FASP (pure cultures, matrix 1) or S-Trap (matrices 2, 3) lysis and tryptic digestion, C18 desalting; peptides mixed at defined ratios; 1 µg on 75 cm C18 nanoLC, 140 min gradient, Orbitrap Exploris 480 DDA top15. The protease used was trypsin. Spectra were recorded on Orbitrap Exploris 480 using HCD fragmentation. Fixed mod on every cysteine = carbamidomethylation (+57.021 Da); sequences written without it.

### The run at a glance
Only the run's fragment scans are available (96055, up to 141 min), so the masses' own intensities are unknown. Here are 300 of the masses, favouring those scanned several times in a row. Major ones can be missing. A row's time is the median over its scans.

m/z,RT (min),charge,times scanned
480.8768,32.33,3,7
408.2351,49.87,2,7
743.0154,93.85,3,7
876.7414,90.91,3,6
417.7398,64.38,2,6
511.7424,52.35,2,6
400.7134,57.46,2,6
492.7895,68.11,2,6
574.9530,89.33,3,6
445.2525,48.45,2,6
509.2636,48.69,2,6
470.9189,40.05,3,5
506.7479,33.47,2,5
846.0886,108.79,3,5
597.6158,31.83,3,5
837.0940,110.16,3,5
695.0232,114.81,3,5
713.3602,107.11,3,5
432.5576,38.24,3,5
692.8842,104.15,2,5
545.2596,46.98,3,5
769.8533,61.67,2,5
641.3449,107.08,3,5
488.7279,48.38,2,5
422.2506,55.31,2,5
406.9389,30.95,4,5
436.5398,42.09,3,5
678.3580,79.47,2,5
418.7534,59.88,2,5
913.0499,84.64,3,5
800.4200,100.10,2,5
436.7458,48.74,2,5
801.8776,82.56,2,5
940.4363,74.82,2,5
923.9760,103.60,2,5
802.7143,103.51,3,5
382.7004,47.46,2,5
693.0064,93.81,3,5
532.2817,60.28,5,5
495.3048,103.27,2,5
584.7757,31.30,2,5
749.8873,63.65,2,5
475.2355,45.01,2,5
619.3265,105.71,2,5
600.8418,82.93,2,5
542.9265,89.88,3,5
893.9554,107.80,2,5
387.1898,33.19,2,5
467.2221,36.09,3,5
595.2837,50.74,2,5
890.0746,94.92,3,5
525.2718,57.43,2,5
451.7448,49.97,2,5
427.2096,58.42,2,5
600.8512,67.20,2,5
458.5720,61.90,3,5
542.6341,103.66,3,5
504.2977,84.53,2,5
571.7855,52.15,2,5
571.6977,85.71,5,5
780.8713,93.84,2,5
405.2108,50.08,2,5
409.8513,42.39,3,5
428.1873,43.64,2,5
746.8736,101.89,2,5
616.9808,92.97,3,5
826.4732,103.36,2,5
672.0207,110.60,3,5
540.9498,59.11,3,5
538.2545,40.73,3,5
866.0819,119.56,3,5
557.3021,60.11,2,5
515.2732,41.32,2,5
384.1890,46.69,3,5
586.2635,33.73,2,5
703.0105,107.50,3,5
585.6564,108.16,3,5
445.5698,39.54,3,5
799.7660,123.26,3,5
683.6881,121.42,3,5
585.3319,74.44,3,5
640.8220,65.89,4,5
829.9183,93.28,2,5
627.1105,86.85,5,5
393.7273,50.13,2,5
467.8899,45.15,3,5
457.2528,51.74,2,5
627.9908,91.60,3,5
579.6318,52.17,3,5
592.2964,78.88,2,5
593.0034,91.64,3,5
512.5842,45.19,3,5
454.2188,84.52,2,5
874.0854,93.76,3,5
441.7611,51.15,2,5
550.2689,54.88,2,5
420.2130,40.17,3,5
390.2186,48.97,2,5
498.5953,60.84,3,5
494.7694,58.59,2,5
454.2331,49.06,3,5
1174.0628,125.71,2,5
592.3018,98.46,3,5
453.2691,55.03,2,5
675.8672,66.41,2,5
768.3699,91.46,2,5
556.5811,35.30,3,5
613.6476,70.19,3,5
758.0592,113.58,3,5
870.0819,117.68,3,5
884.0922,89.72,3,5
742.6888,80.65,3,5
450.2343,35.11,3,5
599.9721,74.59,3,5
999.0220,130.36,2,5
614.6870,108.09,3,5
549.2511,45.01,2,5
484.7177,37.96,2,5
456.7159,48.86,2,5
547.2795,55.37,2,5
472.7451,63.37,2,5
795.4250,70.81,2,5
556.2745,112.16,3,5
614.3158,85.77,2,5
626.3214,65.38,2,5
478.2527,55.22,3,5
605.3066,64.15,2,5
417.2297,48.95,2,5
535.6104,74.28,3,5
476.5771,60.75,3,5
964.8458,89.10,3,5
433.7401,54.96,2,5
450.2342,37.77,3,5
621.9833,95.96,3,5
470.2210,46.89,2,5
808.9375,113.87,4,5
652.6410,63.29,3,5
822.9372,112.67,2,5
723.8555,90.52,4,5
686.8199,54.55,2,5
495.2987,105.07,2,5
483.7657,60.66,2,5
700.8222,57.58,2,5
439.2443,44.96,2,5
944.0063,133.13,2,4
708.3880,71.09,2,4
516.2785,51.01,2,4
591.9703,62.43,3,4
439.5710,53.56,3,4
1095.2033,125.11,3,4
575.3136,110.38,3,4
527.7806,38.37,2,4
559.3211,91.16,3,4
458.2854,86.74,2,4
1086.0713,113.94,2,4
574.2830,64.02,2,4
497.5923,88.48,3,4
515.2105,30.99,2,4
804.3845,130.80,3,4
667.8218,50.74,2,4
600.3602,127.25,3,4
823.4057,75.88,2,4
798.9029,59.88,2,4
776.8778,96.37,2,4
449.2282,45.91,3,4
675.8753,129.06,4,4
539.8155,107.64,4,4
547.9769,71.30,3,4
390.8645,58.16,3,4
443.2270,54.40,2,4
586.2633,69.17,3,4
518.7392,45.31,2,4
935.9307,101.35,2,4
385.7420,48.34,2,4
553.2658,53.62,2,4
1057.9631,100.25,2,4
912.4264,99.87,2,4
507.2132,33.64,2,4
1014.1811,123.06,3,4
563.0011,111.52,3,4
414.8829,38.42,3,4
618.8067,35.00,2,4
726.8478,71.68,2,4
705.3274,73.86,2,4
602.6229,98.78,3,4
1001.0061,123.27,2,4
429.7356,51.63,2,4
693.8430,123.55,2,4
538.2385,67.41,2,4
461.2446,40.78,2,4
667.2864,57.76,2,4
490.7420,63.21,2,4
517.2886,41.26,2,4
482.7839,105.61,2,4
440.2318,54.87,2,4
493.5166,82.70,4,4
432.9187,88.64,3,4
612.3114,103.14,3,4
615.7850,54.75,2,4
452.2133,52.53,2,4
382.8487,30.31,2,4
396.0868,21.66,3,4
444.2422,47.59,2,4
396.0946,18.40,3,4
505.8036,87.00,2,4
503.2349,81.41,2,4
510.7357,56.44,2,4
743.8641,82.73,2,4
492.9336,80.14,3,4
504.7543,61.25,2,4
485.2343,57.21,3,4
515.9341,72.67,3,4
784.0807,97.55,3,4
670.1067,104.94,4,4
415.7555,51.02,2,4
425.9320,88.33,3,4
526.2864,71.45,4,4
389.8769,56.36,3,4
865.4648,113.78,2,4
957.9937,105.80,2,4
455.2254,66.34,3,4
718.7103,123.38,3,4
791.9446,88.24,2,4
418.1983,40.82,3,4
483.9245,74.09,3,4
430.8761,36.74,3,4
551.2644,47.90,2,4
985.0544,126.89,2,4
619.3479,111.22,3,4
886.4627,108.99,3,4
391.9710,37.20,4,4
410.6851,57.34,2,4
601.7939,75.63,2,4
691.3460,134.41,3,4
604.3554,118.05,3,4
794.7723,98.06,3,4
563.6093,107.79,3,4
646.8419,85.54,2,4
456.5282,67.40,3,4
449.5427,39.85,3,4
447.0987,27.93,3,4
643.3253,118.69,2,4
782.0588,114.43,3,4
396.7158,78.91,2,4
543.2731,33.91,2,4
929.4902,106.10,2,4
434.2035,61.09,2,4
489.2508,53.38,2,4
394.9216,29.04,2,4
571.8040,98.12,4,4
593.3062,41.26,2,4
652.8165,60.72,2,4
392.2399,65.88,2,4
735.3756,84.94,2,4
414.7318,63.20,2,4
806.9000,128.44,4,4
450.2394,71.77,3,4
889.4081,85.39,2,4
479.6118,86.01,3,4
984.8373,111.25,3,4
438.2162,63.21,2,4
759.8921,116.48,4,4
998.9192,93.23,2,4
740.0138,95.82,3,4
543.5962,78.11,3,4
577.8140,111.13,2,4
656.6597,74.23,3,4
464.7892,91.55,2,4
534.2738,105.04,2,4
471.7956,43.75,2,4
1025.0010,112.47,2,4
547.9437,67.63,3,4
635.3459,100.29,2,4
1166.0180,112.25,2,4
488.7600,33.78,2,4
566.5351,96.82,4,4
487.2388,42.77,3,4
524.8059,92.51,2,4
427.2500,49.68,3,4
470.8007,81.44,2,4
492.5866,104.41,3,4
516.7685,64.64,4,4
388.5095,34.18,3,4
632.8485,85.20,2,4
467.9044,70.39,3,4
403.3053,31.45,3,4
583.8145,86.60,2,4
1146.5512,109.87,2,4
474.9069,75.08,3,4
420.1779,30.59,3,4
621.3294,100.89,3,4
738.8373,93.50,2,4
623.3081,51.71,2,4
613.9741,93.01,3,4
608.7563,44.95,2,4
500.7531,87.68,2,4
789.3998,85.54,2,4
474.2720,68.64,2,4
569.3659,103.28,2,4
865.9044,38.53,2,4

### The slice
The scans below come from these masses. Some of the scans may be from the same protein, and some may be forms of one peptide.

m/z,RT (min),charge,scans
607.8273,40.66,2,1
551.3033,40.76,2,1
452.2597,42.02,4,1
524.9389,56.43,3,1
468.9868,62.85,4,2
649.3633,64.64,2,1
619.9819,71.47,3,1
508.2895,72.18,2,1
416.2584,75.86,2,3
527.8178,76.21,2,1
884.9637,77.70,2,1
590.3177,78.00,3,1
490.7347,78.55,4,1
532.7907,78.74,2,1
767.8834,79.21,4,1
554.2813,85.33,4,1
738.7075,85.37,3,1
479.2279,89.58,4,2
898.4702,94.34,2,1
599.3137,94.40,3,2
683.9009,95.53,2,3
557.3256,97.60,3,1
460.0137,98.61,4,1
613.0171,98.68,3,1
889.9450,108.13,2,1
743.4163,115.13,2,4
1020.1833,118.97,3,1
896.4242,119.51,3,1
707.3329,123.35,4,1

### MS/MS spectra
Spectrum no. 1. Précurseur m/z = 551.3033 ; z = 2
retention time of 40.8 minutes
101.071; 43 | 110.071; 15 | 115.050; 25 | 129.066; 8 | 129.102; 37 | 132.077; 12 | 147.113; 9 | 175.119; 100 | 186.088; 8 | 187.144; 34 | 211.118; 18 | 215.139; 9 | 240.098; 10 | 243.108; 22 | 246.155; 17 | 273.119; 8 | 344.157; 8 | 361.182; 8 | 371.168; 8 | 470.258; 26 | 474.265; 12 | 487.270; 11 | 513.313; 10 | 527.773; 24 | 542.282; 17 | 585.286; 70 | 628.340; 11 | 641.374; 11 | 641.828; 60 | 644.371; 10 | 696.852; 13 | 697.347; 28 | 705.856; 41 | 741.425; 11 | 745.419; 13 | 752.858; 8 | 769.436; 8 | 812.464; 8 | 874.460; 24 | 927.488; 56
Putative peptide: ARETGILADR, very high
From: Deoxycytidine triphosphate deaminase (RL0555, Q1MLV4, Rhizobium johnstonii)
Annotated peaks:
  175.12 y1
  927.49 b9
  874.46 y8
  211.12 b2-NH3
  745.42 y7
  474.27 y4
  628.34 b6
  741.43 b7
  644.37 y6
  361.18 y3
  344.16 y3-NH3
  273.12 y2-NH3
  812.46 b8

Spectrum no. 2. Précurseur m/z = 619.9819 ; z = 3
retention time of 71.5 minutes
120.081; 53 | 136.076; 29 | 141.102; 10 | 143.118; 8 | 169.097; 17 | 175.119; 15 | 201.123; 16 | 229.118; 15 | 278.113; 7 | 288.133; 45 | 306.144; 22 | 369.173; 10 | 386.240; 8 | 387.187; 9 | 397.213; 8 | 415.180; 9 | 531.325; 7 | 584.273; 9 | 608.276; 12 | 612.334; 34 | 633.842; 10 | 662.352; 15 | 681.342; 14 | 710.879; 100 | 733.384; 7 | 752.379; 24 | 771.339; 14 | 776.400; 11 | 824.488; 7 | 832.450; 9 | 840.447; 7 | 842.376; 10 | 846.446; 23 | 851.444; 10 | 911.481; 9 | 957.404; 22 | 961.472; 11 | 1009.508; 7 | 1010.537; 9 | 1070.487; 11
Putative peptide: ASFMPGPSHLVSDKLDR via the M+1 peak, very high
From: Deoxycytidine triphosphate deaminase (RL0555, Q1MLV4, Rhizobium johnstonii)
Annotated peaks:
  710.88 y13++
  120.08 imm(F)
  288.13 b3-H2O
  306.14 b3
  201.12 internal LD-CO
  229.12 internal LD
  175.12 y1
  662.35 y12++
  776.40 y14++
  633.84 y11++
  832.45 y7
  733.38 y6
  531.33 y4

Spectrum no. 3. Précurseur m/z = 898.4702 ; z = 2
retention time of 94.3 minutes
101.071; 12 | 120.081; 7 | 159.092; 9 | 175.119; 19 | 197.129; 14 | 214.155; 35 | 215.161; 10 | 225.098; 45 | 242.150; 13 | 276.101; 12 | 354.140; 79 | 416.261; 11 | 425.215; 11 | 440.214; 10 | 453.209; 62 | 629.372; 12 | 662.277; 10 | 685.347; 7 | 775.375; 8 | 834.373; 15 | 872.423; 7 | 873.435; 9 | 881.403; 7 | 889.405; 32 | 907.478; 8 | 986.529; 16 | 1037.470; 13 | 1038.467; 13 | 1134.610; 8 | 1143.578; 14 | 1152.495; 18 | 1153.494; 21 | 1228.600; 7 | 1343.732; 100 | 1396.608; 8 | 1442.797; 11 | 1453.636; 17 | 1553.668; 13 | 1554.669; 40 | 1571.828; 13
Putative peptide: SHEVPFILEDGQIVGR, high
From: Deoxycytidine triphosphate deaminase (RL0555, Q1MLV4, Rhizobium johnstonii)
Annotated peaks:
  1343.73 y12
  354.14 b3
  453.21 b4
  225.10 b2
  214.16 internal QI-CO
  175.12 y1
  986.53 y9
  197.13 internal VP
  242.15 internal QI
  1571.83 y14
  629.37 y6
  101.07 imm(Q)
  1442.80 y13
  425.22 a4
  215.16 internal QI-CO 13C
  873.44 y8
  120.08 imm(F)

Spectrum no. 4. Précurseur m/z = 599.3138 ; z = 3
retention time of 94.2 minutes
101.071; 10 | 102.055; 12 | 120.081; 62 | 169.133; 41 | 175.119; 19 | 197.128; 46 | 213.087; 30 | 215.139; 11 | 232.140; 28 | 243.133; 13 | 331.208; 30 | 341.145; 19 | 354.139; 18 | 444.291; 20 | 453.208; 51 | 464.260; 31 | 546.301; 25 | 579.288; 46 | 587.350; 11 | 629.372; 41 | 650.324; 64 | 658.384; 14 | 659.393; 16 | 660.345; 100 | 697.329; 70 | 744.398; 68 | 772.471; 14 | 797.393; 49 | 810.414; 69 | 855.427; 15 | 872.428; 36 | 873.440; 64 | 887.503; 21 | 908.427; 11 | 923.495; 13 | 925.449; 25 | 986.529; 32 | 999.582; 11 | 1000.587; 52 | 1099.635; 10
The same neutral mass as scan 3, at another charge and at about the same time. Shared peaks include that scan's b3, b4, y1, y6, y8 and y9.
Putative peptide: SHEVPFILEDGQIVGR, very high
From: Deoxycytidine triphosphate deaminase (RL0555, Q1MLV4, Rhizobium johnstonii)
Annotated peaks:
  697.33 b6
  810.41 b7
  744.40 y7
  873.44 y8
  120.08 imm(F)
  453.21 b4
  197.13 internal VP
  169.13 internal VP-CO
  629.37 y6
  986.53 y9
  331.21 y3
  232.14 y2
  444.29 y4
  175.12 y1
  354.14 b3
  855.43 y8-H2O
  243.13 internal LE
  923.50 b8
  102.06 imm(E)
  215.14 internal LE-CO
  101.07 imm(Q)
Probably co-isolated: RFLENPDQFADAFAR (3+), giving y4 464.26, b4 546.30, y5 579.29, y6 650.32, b5 660.35, y7 797.39, b7 872.43, y8 925.45

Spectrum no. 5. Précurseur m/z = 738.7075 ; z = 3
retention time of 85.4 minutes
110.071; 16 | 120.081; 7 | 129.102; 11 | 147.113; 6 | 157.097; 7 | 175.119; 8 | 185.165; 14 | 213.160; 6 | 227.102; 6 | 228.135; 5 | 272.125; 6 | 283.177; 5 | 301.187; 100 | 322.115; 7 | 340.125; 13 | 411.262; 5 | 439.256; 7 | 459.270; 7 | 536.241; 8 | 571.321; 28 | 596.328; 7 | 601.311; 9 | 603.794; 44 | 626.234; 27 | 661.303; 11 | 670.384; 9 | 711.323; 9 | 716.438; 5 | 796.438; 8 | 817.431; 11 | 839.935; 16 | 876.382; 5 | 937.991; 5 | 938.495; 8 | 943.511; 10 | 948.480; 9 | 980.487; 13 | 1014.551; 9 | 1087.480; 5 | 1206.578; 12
Putative peptide: DSHPVPADGPNLAFSLHGINR, very high
From: Adenylyl cyclase (pRL110058, Q1M6X9, Rhizobium johnstonii)
Annotated peaks:
  839.94 y16++
  110.07 imm(H)
  340.13 b3
  943.51 y8
  1014.55 y9
  175.12 y1
  536.24 b5
  938.50 y18++ 13C
  796.44 y7
  120.08 imm(F)
  322.12 b3-H2O
  596.33 y5
  459.27 y4
  937.99 y18++
  1087.48 b11
  876.38 b9
Probably co-isolated: GVDPEYM(ox)VPGLER (2+), giving b2 157.10, b3 272.13, y5 571.32, y6 670.38, y8 980.49, y10 1206.58

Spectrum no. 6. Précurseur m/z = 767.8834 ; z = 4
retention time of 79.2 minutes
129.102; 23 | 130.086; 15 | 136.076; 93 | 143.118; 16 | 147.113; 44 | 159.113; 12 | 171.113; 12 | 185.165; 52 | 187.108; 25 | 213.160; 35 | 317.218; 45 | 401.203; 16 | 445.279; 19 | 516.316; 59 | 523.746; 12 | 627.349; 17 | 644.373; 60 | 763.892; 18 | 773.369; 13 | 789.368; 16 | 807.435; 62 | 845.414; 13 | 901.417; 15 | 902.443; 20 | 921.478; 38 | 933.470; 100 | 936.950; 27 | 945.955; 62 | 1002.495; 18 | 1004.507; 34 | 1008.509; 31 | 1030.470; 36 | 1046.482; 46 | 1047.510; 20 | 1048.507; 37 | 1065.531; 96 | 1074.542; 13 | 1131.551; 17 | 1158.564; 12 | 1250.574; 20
Putative peptide: LVYEHMQEKPASLYGSGLGSNYQAQGLK, very high
From: Deoxycytidine triphosphate deaminase (RL0555, Q1MLV4, Rhizobium johnstonii)
Annotated peaks:
  1065.53 y10
  136.08 imm(Y)
  807.44 y7
  945.96 b17++
  644.37 y6
  516.32 y5
  185.17 a2
  317.22 y3
  147.11 y1
  921.48 y8
  1048.51 y10-NH3
  1030.47 b8
  213.16 b2
  1008.51 y9
  936.95 b17-H2O++
  129.10 y1-H2O
  1047.51 y10-H2O
  445.28 y4
  763.89 b13++
  1002.50 b18++
  627.35 y6-NH3
  1131.55 b21++
  143.12 internal GL-CO
  130.09 y1-NH3
  901.42 b7
  845.41 b14++
  773.37 b6
  1074.54 b20++
  1158.56 b9
  159.11 y3++
  171.11 internal GL
Probably co-isolated: SVVDMAPETM(ox)GALAK (2+), giving b2 187.11, b4 401.20, y9 933.47, y10 1004.51, y12 1250.57

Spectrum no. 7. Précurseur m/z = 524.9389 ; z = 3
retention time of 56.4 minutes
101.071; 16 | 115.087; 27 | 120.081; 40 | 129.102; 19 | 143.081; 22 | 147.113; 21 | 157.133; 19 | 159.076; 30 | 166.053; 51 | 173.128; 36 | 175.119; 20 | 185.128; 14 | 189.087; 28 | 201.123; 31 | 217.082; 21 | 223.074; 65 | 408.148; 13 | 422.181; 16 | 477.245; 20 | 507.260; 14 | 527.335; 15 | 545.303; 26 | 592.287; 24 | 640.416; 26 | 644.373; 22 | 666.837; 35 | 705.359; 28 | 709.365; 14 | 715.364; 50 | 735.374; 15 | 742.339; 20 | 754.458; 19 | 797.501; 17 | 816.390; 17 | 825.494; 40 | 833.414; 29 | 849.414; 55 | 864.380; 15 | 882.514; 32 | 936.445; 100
Putative peptide: AAPGTRPDLTGLSCR via the M+1 peak, high
From: Adenylyl cyclase (pRL110058, Q1M6X9, Rhizobium johnstonii)
Annotated peaks:
  715.36 y13++
  666.84 y12++
  115.09 a2
  592.29 y5
  143.08 b2
  477.25 y13+++
  175.12 y1
  422.18 y3

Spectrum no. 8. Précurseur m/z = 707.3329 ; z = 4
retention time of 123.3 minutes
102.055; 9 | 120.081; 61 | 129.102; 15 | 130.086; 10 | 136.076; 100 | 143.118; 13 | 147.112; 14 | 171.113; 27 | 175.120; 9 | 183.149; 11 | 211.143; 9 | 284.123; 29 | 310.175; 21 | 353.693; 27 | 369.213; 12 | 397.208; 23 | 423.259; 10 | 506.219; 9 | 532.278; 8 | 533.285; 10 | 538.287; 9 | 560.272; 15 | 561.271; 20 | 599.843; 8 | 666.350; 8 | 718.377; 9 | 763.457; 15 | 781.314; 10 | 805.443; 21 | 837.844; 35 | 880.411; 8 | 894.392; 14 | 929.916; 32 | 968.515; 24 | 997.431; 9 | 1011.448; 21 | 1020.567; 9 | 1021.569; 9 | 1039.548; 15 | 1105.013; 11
Putative peptide: no confident match

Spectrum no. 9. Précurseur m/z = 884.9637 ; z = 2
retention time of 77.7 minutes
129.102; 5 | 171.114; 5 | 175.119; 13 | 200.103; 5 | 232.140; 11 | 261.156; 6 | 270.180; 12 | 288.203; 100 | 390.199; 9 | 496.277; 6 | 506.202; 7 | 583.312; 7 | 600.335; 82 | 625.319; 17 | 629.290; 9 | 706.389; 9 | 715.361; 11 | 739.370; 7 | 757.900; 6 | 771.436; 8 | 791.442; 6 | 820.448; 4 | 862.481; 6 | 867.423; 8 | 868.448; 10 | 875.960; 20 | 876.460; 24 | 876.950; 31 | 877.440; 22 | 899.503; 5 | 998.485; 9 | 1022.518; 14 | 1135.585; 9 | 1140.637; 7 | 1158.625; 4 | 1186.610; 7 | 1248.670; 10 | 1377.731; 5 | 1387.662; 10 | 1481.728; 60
Putative peptide: ELDRDQIQPASLDLR, very high
From: Deoxycytidine triphosphate deaminase (RL0555, Q1MLV4, Rhizobium johnstonii)
Annotated peaks:
  288.20 y2
  1481.73 b13
  876.46 prec-NH3++
  875.96 prec-H2O++
  175.12 y1
  629.29 b5
  998.49 b8
  706.39 y12++
  771.44 y7
  1140.64 y10
  899.50 y8
  820.45 y14++

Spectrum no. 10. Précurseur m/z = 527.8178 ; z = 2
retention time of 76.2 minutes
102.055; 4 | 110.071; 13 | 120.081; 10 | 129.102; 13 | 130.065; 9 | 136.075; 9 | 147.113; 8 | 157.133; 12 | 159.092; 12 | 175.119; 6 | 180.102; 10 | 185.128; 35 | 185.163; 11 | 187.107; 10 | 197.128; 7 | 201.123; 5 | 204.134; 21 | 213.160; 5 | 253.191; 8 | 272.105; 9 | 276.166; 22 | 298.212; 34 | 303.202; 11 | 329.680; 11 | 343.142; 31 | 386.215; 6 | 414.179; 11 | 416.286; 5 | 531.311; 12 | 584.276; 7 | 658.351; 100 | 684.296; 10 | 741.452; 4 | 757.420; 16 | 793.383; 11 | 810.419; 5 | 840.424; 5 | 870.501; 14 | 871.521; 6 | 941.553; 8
Putative peptide: IAIVPVADTR, very high
From: Adenylyl cyclase (pRL110058, Q1M6X9, Rhizobium johnstonii)
Annotated peaks:
  658.35 y6
  185.13 b2
  298.21 b3
  276.17 y2
  757.42 y7
  870.50 y8
  157.13 a2
  185.16 internal IV-CO
  329.68 y6++
  197.13 internal VP
  175.12 y1
  213.16 internal IV
Probably co-isolated: ADRGPSWTTHEEPLDLVGK (4+), giving y1 147.11, y2 204.13, y3 303.20, y4 416.29, y5 531.31, b6 584.28, y7 741.45

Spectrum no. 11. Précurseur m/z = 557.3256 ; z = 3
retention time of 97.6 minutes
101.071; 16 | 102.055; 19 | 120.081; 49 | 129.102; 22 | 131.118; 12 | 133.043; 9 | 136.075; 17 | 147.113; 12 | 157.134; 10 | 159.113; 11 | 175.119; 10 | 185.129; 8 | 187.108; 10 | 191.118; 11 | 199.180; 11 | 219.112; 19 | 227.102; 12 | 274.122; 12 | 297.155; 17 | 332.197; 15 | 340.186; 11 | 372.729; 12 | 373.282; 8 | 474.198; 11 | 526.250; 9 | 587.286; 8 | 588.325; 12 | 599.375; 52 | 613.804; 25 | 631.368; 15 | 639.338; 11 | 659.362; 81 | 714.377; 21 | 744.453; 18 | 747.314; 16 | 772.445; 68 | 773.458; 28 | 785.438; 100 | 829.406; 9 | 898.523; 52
Putative peptide: FRVGQALLGEPELLK, very high
From: Deoxycytidine triphosphate deaminase (RL0555, Q1MLV4, Rhizobium johnstonii)
Annotated peaks:
  785.44 y7
  659.36 b6
  772.45 b7
  599.38 y5
  898.52 y8
  120.08 imm(F)
  129.10 y1-H2O
  102.06 imm(E)
  744.45 a7
  101.07 imm(Q)
  631.37 a6
  588.33 b5
  147.11 y1
  227.10 internal EP
  340.19 internal PEL
  157.13 internal AL-CO
  373.28 y3
  185.13 internal AL

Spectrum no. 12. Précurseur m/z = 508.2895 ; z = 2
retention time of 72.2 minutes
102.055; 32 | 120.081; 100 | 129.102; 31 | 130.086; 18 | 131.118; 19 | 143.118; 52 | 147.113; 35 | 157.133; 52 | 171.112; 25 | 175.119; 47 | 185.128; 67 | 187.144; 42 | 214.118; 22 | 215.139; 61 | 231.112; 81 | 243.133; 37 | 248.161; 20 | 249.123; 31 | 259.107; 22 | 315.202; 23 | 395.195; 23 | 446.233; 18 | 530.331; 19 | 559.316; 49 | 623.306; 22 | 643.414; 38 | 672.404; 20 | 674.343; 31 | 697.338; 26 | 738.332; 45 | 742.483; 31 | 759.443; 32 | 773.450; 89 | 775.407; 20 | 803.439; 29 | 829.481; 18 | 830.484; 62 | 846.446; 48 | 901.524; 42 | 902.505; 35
Putative peptide: IETLLEAAR, high
From: Adenylyl cyclase (pRL110058, Q1M6X9, Rhizobium johnstonii)
Annotated peaks:
  773.45 y7
  215.14 a2
  559.32 y5
  175.12 y1
  243.13 b2
  902.51 y8
  102.06 imm(E)
  672.40 y6
  446.23 y4

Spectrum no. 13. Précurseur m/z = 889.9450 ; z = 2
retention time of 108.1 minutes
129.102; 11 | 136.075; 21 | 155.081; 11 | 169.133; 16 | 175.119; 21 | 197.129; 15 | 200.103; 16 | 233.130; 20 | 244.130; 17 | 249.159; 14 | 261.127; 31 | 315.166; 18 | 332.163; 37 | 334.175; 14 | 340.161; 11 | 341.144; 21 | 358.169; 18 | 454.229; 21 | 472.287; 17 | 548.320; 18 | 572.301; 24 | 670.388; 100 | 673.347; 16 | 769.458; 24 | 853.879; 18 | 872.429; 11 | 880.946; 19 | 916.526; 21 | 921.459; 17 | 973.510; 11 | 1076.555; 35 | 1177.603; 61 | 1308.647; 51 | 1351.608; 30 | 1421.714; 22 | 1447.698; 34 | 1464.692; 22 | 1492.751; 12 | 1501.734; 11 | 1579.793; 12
Putative peptide: QASALMTCFVPTPISR, very high
From: Adenylyl cyclase (pRL110058, Q1M6X9, Rhizobium johnstonii)
Annotated peaks:
  670.39 y6
  1177.60 y10
  1308.65 y11
  1076.56 y9
  769.46 y7
  1421.71 y12
  341.14 b4-NH3
  916.53 y8
  175.12 y1
  454.23 b5-NH3
  880.95 prec-H2O++
  358.17 b4
  472.29 y4
  169.13 internal VP-CO
  200.10 b2
  197.13 internal VP
  1492.75 y13
  1579.79 y14
  340.16 b4-H2O

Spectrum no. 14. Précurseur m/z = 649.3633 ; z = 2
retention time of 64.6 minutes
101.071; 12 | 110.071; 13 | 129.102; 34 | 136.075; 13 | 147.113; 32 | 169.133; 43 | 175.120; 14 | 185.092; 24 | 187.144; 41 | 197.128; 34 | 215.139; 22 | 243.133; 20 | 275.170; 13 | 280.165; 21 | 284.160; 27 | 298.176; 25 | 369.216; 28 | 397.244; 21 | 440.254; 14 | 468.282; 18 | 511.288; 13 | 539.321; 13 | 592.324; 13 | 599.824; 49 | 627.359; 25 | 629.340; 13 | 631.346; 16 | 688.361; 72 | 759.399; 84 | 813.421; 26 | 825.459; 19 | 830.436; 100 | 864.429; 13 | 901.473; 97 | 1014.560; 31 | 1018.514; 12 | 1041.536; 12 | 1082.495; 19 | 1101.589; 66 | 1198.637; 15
Putative peptide: VPSLAAAGGGELQK, high
From: Uncharacterized protein (pRL120085, Q1M518, Rhizobium johnstonii)
Annotated peaks:
  830.44 y9
  901.47 y10
  759.40 y8
  688.36 y7
  1101.59 y12
  599.82 y13++
  169.13 a2
  197.13 b2
  129.10 y1-H2O
  147.11 y1
  1014.56 y11
  369.22 internal PSLA
  284.16 b3
  298.18 internal PSL
  185.09 internal PS
  215.14 internal EL-CO
  280.17 internal PSL-H2O
  397.24 b4
  243.13 internal EL
  468.28 b5
  631.35 y6
  1198.64 y13
  275.17 y2
  539.32 b6
  511.29 internal PSLAAA
  101.07 imm(Q)

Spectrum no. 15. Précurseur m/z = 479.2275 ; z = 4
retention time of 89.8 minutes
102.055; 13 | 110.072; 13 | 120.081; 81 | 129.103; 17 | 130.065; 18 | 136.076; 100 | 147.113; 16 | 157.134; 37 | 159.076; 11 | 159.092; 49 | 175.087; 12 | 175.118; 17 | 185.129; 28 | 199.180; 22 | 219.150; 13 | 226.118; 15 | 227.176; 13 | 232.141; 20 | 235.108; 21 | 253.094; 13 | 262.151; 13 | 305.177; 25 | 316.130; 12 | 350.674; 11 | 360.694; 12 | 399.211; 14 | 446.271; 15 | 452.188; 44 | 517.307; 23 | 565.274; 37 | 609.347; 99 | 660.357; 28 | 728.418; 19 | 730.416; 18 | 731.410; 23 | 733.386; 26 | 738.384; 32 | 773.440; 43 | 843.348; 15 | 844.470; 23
Putative peptide: AQHDIYDFWEPLHSR, very high
From: Deoxycytidine triphosphate deaminase (RL0555, Q1MLV4, Rhizobium johnstonii)
Annotated peaks:
  136.08 imm(Y)
  609.35 y5
  120.08 imm(F)
  159.09 imm(W)
  452.19 b4
  565.27 b5
  738.38 y6
  305.18 y5++
  175.12 y1
  843.35 b7
  399.21 y3
  102.06 imm(E)
  110.07 imm(H)
  253.09 internal HD
  262.15 y2
  360.69 y6-H2O++
  316.13 internal WE

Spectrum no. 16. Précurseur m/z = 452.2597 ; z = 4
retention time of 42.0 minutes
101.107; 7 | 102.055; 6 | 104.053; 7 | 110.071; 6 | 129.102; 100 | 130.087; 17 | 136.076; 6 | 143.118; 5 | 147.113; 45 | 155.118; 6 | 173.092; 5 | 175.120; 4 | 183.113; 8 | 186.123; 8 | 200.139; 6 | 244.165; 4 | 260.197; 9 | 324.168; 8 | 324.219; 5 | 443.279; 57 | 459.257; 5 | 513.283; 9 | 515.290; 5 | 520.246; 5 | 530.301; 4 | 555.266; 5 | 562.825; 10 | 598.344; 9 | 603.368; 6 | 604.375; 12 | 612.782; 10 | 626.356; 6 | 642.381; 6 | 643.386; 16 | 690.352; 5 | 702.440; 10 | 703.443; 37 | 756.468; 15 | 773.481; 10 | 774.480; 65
Putative peptide: KKPEQAVERPALPNTK, high
From: BrnA antitoxin family protein (pRL120221, Q1M4N8, Rhizobium johnstonii)
Annotated peaks:
  129.10 b2++
  147.11 y1
  130.09 y1-NH3
  562.83 y10++
  598.34 y11++
  101.11 a1
  102.06 imm(E)
  626.36 y6-NH3
  459.26 y4
  173.09 y3-NH3++
Probably co-isolated: KAVTEIIK (2+), giving b2 200.14, y2 260.20, y5 603.37, b6 642.38, y6 702.44, y7 773.48

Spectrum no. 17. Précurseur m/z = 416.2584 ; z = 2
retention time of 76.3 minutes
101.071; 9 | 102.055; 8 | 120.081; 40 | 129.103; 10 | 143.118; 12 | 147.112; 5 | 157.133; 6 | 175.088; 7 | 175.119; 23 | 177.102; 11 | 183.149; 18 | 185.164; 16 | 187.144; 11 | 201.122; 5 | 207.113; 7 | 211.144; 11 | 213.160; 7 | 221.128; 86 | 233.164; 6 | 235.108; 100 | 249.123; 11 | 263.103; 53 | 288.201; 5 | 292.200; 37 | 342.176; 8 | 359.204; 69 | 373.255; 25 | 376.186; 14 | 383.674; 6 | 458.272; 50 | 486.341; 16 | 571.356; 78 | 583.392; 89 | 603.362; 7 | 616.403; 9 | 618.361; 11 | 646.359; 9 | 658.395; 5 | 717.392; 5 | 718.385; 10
Putative peptide: TFPIVVR, high
From: Deoxycytidine triphosphate deaminase (RL0555, Q1MLV4, Rhizobium johnstonii)
Annotated peaks:
  583.39 y5
  221.13 a2
  120.08 imm(F)
  292.20 y5++
  373.26 y3
  175.12 y1
  486.34 y4
  249.12 b2
Probably co-isolated: DFLVPSR (2+), giving b2 263.10, y3 359.20, b3 376.19, y4 458.27, y5 571.36

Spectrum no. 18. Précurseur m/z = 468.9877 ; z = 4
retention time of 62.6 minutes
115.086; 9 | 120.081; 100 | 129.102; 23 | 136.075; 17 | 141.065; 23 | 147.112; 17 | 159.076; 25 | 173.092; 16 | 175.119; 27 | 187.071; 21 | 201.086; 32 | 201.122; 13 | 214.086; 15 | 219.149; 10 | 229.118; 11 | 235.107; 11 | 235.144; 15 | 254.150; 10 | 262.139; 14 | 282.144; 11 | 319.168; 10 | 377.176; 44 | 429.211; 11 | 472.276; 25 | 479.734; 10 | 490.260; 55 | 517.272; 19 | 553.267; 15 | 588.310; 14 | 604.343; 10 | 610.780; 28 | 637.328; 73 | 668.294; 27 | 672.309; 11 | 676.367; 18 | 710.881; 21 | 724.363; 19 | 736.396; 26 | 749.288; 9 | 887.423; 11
Putative peptide: ASFM(ox)PGPSHLVSDKLDR, low
From: Deoxycytidine triphosphate deaminase (RL0555, Q1MLV4, Rhizobium johnstonii), if the peptide is right
Annotated peaks:
  120.08 imm(F)
  175.12 y1
  159.08 b2
  141.07 b2-H2O
  710.88 y13++
Probably co-isolated: EAVFLSDR (2+), giving b2 201.09, y3 377.18, y4 490.26, y5 637.33, y6 736.40

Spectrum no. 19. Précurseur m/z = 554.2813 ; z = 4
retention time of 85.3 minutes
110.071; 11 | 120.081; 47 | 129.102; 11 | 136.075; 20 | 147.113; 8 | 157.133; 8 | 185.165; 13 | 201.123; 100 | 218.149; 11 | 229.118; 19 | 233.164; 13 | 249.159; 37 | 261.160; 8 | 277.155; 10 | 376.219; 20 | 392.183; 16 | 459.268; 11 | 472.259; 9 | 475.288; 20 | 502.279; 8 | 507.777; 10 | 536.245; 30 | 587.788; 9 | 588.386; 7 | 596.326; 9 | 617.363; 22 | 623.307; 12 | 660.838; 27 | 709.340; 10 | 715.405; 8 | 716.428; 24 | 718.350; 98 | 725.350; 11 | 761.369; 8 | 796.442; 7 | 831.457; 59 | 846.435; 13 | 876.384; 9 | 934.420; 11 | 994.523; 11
Same neutral mass as scan 5, at another charge and at about the same time. Recurring here: scan 5's b5, b9, y4, y5 and y7.
Putative peptide: DSHPVPADGPNLAFSLHGINR, high
From: Adenylyl cyclase (pRL110058, Q1M6X9, Rhizobium johnstonii)
Annotated peaks:
  120.08 imm(F)
  536.25 b5
  110.07 imm(H)
  459.27 y4
  507.78 y9++
  876.38 b9
  596.33 y5
  472.26 y8++
  796.44 y7

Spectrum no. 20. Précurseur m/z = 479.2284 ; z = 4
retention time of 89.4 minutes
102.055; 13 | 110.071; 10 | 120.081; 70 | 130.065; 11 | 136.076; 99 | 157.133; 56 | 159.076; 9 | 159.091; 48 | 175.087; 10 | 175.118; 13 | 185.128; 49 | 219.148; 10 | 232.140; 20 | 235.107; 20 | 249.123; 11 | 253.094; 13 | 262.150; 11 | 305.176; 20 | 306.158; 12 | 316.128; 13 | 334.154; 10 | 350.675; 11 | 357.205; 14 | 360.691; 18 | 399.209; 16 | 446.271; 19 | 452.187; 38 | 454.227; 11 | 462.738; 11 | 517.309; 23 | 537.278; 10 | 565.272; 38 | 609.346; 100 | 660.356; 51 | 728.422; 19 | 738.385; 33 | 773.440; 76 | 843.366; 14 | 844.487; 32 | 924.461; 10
Same precursor as scan 15 and at about the same time. Recurring here: that scan's b5, b7, y1, y2, y3, y5, y5++ and y6.
Putative peptide: AQHDIYDFWEPLHSR, very high
From: Deoxycytidine triphosphate deaminase (RL0555, Q1MLV4, Rhizobium johnstonii)
Annotated peaks:
  609.35 y5
  136.08 imm(Y)
  120.08 imm(F)
  159.09 imm(W)
  565.27 b5
  452.19 b4
  738.39 y6
  305.18 y5++
  360.69 y6-H2O++
  399.21 y3
  843.37 b7
  175.12 y1
  253.09 internal HD
  102.06 imm(E)
  316.13 internal WE
  306.16 internal FW-CO
  462.74 y7++
  262.15 y2
  454.23 y7-NH3++
  537.28 a5
  924.46 y7
  110.07 imm(H)
  334.15 internal FW

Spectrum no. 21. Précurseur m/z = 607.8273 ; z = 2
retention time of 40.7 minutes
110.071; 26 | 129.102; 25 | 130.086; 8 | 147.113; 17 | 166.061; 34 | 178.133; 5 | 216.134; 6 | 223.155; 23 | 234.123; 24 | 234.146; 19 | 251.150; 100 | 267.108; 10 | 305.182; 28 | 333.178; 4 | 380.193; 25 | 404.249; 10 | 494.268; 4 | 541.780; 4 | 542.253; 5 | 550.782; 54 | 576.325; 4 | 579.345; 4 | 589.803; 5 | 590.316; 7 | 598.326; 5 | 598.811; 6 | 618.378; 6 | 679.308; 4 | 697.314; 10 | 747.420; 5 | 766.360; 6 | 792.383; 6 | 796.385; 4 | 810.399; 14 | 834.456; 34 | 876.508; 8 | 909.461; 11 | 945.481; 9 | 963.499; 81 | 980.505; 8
Putative peptide: LHESETLVASK via the M+1 peak, very high
From: Deoxycytidine triphosphate deaminase (RL0555, Q1MLV4, Rhizobium johnstonii)
Annotated peaks:
  251.15 b2
  963.50 y9
  550.78 y10++
  834.46 y8
  305.18 y3
  110.07 imm(H)
  380.19 b3
  129.10 y1-H2O
  223.16 a2
  234.15 y2
  147.11 y1
  810.40 b7
  909.46 b8
  404.25 y4
  267.11 internal HE
  697.31 b6
  945.48 y9-H2O
  980.51 b9
  130.09 y1-NH3
  216.13 y2-H2O
  598.81 prec-NH3++
  792.38 b7-H2O
  618.38 y6
  747.42 y7
  679.31 b6-H2O
  541.78 y10-H2O++

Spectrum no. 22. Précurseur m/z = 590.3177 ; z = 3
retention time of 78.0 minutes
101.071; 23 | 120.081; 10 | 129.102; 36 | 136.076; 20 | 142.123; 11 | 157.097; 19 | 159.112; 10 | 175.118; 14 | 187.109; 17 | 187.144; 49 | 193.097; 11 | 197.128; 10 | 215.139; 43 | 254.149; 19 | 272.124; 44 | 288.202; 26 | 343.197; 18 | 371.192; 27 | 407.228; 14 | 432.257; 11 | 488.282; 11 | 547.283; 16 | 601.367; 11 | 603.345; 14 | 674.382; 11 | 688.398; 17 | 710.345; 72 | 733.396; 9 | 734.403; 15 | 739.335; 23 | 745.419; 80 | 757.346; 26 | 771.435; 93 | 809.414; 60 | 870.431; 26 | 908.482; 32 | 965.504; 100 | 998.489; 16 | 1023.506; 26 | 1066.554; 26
Same neutral mass as scan 9, in a different charge state and at about the same time. Shared peaks include scan 9's b8, y1, y2 and y7.
Putative peptide: ELDRDQIQPASLDLR, high
From: Deoxycytidine triphosphate deaminase (RL0555, Q1MLV4, Rhizobium johnstonii)
Annotated peaks:
  771.44 y7
  215.14 a2
  288.20 y2
  757.35 b6
  870.43 b7
  739.34 b6-H2O
  101.07 imm(Q)
  998.49 b8
  603.35 y5
  175.12 y1
  674.38 y6
Probably co-isolated: GVDVVYDSIGR (2+), giving b2 157.10, b3 272.12, b4 371.19, y4 432.26, y5 547.28, y6 710.35, y7 809.41, y8 908.48, y9 1023.51

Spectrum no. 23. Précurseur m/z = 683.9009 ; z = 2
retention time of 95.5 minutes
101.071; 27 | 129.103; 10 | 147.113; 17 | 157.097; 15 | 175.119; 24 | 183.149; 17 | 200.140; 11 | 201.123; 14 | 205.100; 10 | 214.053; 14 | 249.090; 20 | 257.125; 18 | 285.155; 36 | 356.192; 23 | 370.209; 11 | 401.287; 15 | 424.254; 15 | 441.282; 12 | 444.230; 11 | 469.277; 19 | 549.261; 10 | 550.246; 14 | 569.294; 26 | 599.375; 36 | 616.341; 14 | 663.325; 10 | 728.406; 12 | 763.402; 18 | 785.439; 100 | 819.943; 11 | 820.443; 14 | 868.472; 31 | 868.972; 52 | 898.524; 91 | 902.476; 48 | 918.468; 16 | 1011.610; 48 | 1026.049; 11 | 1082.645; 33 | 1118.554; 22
Relative to scan 11, the neutral mass is about 303.17 Da lighter. Shared peaks include that scan's y1, y5, y7 and y8. Shifted by that mass: that scan's b5 to 285.16 (b3 here), b6 to 356.19 (b4 here), b7 to 469.28 (b5 here).
Putative peptide: VGQALLGEPELLK, very high
From: Deoxycytidine triphosphate deaminase (RL0555, Q1MLV4, Rhizobium johnstonii)
Annotated peaks:
  785.44 y7
  898.52 y8
  1011.61 y9
  285.16 b3
  599.38 y5
  1082.65 y10
  101.07 imm(Q)
  356.19 b4
  469.28 b5
  257.13 internal GQA
  147.11 y1
  157.10 b2
  441.28 a5
  370.21 internal GQAL
  129.10 a2

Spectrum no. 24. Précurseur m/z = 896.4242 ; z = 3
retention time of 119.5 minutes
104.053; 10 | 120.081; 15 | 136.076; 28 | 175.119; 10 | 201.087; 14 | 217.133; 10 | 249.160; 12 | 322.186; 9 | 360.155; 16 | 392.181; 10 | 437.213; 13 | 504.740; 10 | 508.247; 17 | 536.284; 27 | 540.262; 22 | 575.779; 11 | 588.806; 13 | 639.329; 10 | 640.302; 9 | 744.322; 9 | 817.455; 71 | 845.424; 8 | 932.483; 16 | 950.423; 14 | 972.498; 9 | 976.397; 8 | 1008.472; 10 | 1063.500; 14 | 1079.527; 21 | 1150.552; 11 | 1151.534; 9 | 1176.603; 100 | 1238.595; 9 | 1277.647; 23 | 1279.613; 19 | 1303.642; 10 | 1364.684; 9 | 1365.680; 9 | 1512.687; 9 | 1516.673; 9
Putative peptide: EAVHVPPDYAAEMTPFDPLVGEFR, high
From: Deoxycytidine triphosphate deaminase (RL0555, Q1MLV4, Rhizobium johnstonii)
Annotated peaks:
  1176.60 y10
  817.46 y7
  136.08 imm(Y)
  536.28 b5
  1277.65 y11
  540.26 b10++
  1079.53 b10
  508.25 y4
  932.48 y8
  360.16 internal PFD
  120.08 imm(F)
  201.09 b2
  588.81 y10++
  437.21 b4
  575.78 b11++
  1150.55 b11
  104.05 imm(M)
  1008.47 b9
  639.33 y11++
  175.12 y1
  504.74 b9++
  640.30 b12++
  322.19 y2

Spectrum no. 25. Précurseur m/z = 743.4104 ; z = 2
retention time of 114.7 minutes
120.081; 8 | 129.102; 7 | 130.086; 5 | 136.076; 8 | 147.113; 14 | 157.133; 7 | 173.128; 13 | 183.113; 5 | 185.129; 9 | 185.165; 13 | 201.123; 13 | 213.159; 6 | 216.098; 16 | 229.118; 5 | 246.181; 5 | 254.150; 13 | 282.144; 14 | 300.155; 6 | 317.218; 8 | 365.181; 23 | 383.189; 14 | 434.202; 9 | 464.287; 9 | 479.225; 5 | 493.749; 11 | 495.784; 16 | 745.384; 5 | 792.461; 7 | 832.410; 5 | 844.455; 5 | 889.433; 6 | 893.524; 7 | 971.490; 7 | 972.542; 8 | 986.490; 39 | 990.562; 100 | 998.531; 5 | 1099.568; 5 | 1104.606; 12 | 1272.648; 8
Putative peptide: DLLQAGETLGLDLK, low
From: Uroporphyrinogen III methyltransferase (hemD, A0AAD1NY33, Thermus thermophilus), if the peptide is right
Annotated peaks:
  147.11 y1
  201.12 a2
  129.10 y1-H2O
  130.09 y1-NH3
  998.53 b10
  229.12 b2

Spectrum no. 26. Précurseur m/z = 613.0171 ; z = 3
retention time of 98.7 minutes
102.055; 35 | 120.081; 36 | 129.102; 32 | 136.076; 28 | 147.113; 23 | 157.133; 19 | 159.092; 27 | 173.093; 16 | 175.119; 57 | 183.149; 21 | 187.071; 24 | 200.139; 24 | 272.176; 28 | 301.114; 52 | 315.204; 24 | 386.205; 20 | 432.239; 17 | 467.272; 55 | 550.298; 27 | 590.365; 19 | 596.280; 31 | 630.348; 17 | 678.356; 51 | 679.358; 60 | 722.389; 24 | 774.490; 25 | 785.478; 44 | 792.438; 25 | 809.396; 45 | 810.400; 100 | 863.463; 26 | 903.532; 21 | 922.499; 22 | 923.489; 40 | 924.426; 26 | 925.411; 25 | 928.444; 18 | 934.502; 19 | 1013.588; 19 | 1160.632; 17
Putative peptide: RPVNPIDAAEALFKPAK, high; RPVNPLDAAEALFKPAK, very low
Mass alone cannot separate the I and L versions.
From: BrnA antitoxin family protein (pRL120221, Q1M4N8, Rhizobium johnstonii)
Annotated peaks (first sequence):
  467.27 b4
  120.08 imm(F)
  102.06 imm(E)
  129.10 y1-H2O
  863.46 b8
  792.44 b7
  774.49 y7
  315.20 y3
  200.14 y2-H2O
  147.11 y1
  903.53 y8
  934.50 b9
  590.37 y5
  1160.63 y11
  432.24 b8++
Probably co-isolated: ADNLMQFIDR (2+), giving y1 175.12, b2 187.07, b3 301.11, y4 550.30, y5 678.36, y6 809.40

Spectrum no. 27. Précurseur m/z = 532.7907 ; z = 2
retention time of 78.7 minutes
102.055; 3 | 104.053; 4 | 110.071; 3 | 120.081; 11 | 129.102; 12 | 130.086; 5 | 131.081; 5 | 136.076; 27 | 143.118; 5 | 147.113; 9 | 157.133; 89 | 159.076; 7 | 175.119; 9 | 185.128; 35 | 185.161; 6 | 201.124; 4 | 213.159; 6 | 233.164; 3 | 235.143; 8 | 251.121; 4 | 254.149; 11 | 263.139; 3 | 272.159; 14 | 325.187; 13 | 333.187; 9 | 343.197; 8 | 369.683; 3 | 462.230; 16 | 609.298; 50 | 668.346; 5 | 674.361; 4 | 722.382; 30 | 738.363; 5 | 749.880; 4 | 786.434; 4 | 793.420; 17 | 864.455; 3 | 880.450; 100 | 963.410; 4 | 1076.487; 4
Putative peptide: AISALFETGR, very high
From: Deoxycytidine triphosphate deaminase (RL0555, Q1MLV4, Rhizobium johnstonii)
Annotated peaks:
  880.45 y8
  157.13 a2
  609.30 y5
  185.13 b2
  722.38 y6
  793.42 y7
  462.23 y4
  272.16 b3
  325.19 b4-H2O
  254.15 b3-H2O
  120.08 imm(F)
  175.12 y1
  333.19 y3
  343.20 b4
  159.08 internal SA
  131.08 internal SA-CO
  201.12 internal IS
  102.06 imm(E)

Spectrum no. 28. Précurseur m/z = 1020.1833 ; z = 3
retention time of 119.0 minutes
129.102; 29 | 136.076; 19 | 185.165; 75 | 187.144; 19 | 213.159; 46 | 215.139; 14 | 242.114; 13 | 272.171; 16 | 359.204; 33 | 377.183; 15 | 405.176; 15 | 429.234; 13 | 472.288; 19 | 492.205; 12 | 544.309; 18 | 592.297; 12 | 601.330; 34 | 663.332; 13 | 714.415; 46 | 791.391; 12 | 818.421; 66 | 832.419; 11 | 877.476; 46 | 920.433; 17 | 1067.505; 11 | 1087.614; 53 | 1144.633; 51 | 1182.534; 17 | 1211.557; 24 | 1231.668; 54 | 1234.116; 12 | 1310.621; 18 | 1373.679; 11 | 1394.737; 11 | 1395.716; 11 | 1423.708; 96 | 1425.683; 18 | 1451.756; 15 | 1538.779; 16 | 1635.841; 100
Putative peptide: VITDYAQEFDKIPSGYSGPLYLEISPR, very high
From: Deoxycytidine triphosphate deaminase (RL0555, Q1MLV4, Rhizobium johnstonii)
Annotated peaks:
  1635.84 y15
  1423.71 b12
  185.17 a2
  818.42 y15++
  1231.67 y11
  1087.61 y9
  1144.63 y10
  213.16 b2
  714.42 y6
  877.48 y7
  601.33 y5
  359.20 y3
  187.14 internal IT-CO
  472.29 y4
  136.08 imm(Y)
  544.31 y9++
  1310.62 b11
  920.43 b8
  1182.53 b10
  272.17 y2
  1538.78 y14
  405.18 internal QEF
  1451.76 y13
  215.14 internal IT
  242.11 internal PSG
  429.23 b4
  663.33 b6
  791.39 b7
  492.21 internal YAQE
  1234.12 y22++
  592.30 b5
  1067.51 b9
  1394.74 y12
  1395.72 a12

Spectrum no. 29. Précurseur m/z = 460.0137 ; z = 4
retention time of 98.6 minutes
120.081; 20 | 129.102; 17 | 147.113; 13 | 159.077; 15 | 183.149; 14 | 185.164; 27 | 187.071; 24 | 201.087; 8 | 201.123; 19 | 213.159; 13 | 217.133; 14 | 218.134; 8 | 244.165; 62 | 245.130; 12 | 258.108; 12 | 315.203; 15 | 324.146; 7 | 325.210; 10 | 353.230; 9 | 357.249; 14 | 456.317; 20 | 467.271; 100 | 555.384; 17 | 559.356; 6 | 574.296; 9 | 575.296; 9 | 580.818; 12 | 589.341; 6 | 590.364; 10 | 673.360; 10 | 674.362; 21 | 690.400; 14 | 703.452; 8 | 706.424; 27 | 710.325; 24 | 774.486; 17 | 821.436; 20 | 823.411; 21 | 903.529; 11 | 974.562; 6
Same neutral mass as scan 26, in a different charge state and at about the same time. Shared peaks include that scan's b4, y1, y3, y5, y7 and y8.
Putative peptide: RPVNPIDAAEALFKPAK, high; RPVNPLDAAEALFKPAK, very low
Mass alone cannot separate the I and L versions.
From: BrnA antitoxin family protein (pRL120221, Q1M4N8, Rhizobium johnstonii)
Annotated peaks (first sequence):
  467.27 b4
  120.08 imm(F)
  201.12 y2-NH3
  129.10 y1-H2O
  774.49 y7
  315.20 y3
  147.11 y1
  258.11 internal DAA
  580.82 y11++
  903.53 y8
  590.36 y5
  353.23 b3
  703.45 y6
  974.56 y9
Probably co-isolated: WHIDTGLVVIPK (3+), giving y2 244.17, b2 324.15, y3 357.25, y4 456.32, y5 555.38, b6 710.33, b7 823.41

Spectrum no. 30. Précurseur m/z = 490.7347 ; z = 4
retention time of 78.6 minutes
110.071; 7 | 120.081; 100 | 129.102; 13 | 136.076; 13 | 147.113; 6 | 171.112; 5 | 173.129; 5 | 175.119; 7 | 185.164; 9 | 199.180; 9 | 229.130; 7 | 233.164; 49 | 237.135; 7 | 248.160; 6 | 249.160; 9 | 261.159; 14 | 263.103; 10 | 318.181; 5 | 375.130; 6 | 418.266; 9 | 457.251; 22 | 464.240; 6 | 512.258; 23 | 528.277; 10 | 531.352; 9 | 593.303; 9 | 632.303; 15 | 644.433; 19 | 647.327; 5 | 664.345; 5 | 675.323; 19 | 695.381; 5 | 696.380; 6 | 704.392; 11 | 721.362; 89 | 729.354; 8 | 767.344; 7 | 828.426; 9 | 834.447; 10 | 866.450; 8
Putative peptide: VHYAGFFDPGFGHAPAGGR, high
From: Deoxycytidine triphosphate deaminase (RL0555, Q1MLV4, Rhizobium johnstonii)
Annotated peaks:
  120.08 imm(F)
  512.26 y11++
  457.25 y5
  675.32 b6
  136.08 imm(Y)
  110.07 imm(H)
  229.13 y5++
  237.14 b2
  175.12 y1
  647.33 a6
Probably co-isolated: KPAYGDPVLLGITK (3+), giving y1 147.11, y2 248.16, y4 418.27, y5 531.35, b6 632.30, y6 644.43, b7 729.35, b8 828.43

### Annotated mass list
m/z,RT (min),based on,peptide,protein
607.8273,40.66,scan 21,LHESETLVASK via the M+1 peak,Deoxycytidine triphosphate deaminase (Q1MLV4)
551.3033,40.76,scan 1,ARETGILADR,Deoxycytidine triphosphate deaminase (Q1MLV4)
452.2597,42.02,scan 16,KKPEQAVERPALPNTK,BrnA antitoxin family protein (Q1M4N8)
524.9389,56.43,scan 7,AAPGTRPDLTGLSCR via the M+1 peak,Adenylyl cyclase (Q1M6X9)
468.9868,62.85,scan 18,ASFM(ox)PGPSHLVSDKLDR (uncertain),"Deoxycytidine triphosphate deaminase (Q1MLV4), if the peptide is right"
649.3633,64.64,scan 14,VPSLAAAGGGELQK,Uncharacterized protein (Q1M518)
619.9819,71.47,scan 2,ASFMPGPSHLVSDKLDR via the M+1 peak,Deoxycytidine triphosphate deaminase (Q1MLV4)
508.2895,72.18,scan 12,IETLLEAAR,Adenylyl cyclase (Q1M6X9)
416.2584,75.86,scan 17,TFPIVVR,Deoxycytidine triphosphate deaminase (Q1MLV4)
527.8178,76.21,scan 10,IAIVPVADTR,Adenylyl cyclase (Q1M6X9)
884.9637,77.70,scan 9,ELDRDQIQPASLDLR,Deoxycytidine triphosphate deaminase (Q1MLV4)
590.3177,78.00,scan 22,ELDRDQIQPASLDLR,Deoxycytidine triphosphate deaminase (Q1MLV4)
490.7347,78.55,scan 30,VHYAGFFDPGFGHAPAGGR,Deoxycytidine triphosphate deaminase (Q1MLV4)
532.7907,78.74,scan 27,AISALFETGR,Deoxycytidine triphosphate deaminase (Q1MLV4)
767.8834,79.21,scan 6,LVYEHMQEKPASLYGSGLGSNYQAQGLK,Deoxycytidine triphosphate deaminase (Q1MLV4)
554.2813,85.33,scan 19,DSHPVPADGPNLAFSLHGINR,Adenylyl cyclase (Q1M6X9)
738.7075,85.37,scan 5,DSHPVPADGPNLAFSLHGINR,Adenylyl cyclase (Q1M6X9)
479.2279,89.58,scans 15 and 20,AQHDIYDFWEPLHSR,Deoxycytidine triphosphate deaminase (Q1MLV4)
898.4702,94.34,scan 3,SHEVPFILEDGQIVGR,Deoxycytidine triphosphate deaminase (Q1MLV4)
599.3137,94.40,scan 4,SHEVPFILEDGQIVGR,Deoxycytidine triphosphate deaminase (Q1MLV4)
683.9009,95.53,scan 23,VGQALLGEPELLK,Deoxycytidine triphosphate deaminase (Q1MLV4)
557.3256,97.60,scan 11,FRVGQALLGEPELLK,Deoxycytidine triphosphate deaminase (Q1MLV4)
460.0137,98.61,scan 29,RPVNPIDAAEALFKPAK,BrnA antitoxin family protein (Q1M4N8)
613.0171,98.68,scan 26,RPVNPIDAAEALFKPAK,BrnA antitoxin family protein (Q1M4N8)
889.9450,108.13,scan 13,QASALMTCFVPTPISR,Adenylyl cyclase (Q1M6X9)
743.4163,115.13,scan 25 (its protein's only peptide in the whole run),DLLQAGETLGLDLK (uncertain),"hemD, if the peptide is right (rests on one peptide)"
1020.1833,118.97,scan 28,VITDYAQEFDKIPSGYSGPLYLEISPR,Deoxycytidine triphosphate deaminase (Q1MLV4)
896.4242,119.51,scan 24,EAVHVPPDYAAEMTPFDPLVGEFR,Deoxycytidine triphosphate deaminase (Q1MLV4)
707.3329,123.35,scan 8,not assigned,-

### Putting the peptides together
- Scans 1, 2, 3, 4, 6, 9, 11, 15, 17, 20, 21, 22, 23, 24, 27, 28 and 30: 14 peptides of Deoxycytidine triphosphate deaminase (RL0555, Q1MLV4, Rhizobium johnstonii). These scans cover residues 3-22, 28-42, 52-68, 121-154, 164-189, 229-243, 262-304 and 314-357 of its 364 residues. Scan 18 may belong here too.
- Scans 5, 7, 10, 12, 13 and 19: 5 peptides of Adenylyl cyclase (pRL110058, Q1M6X9, Rhizobium johnstonii). These scans cover residues 130-139, 183-197, 241-261, 335-343 and 355-370 of its 402 residues.
- Scans 16, 26 and 29: 2 peptides of BrnA antitoxin family protein (pRL120221, Q1M4N8, Rhizobium johnstonii). These scans cover residues 7-39 of its 77 residues.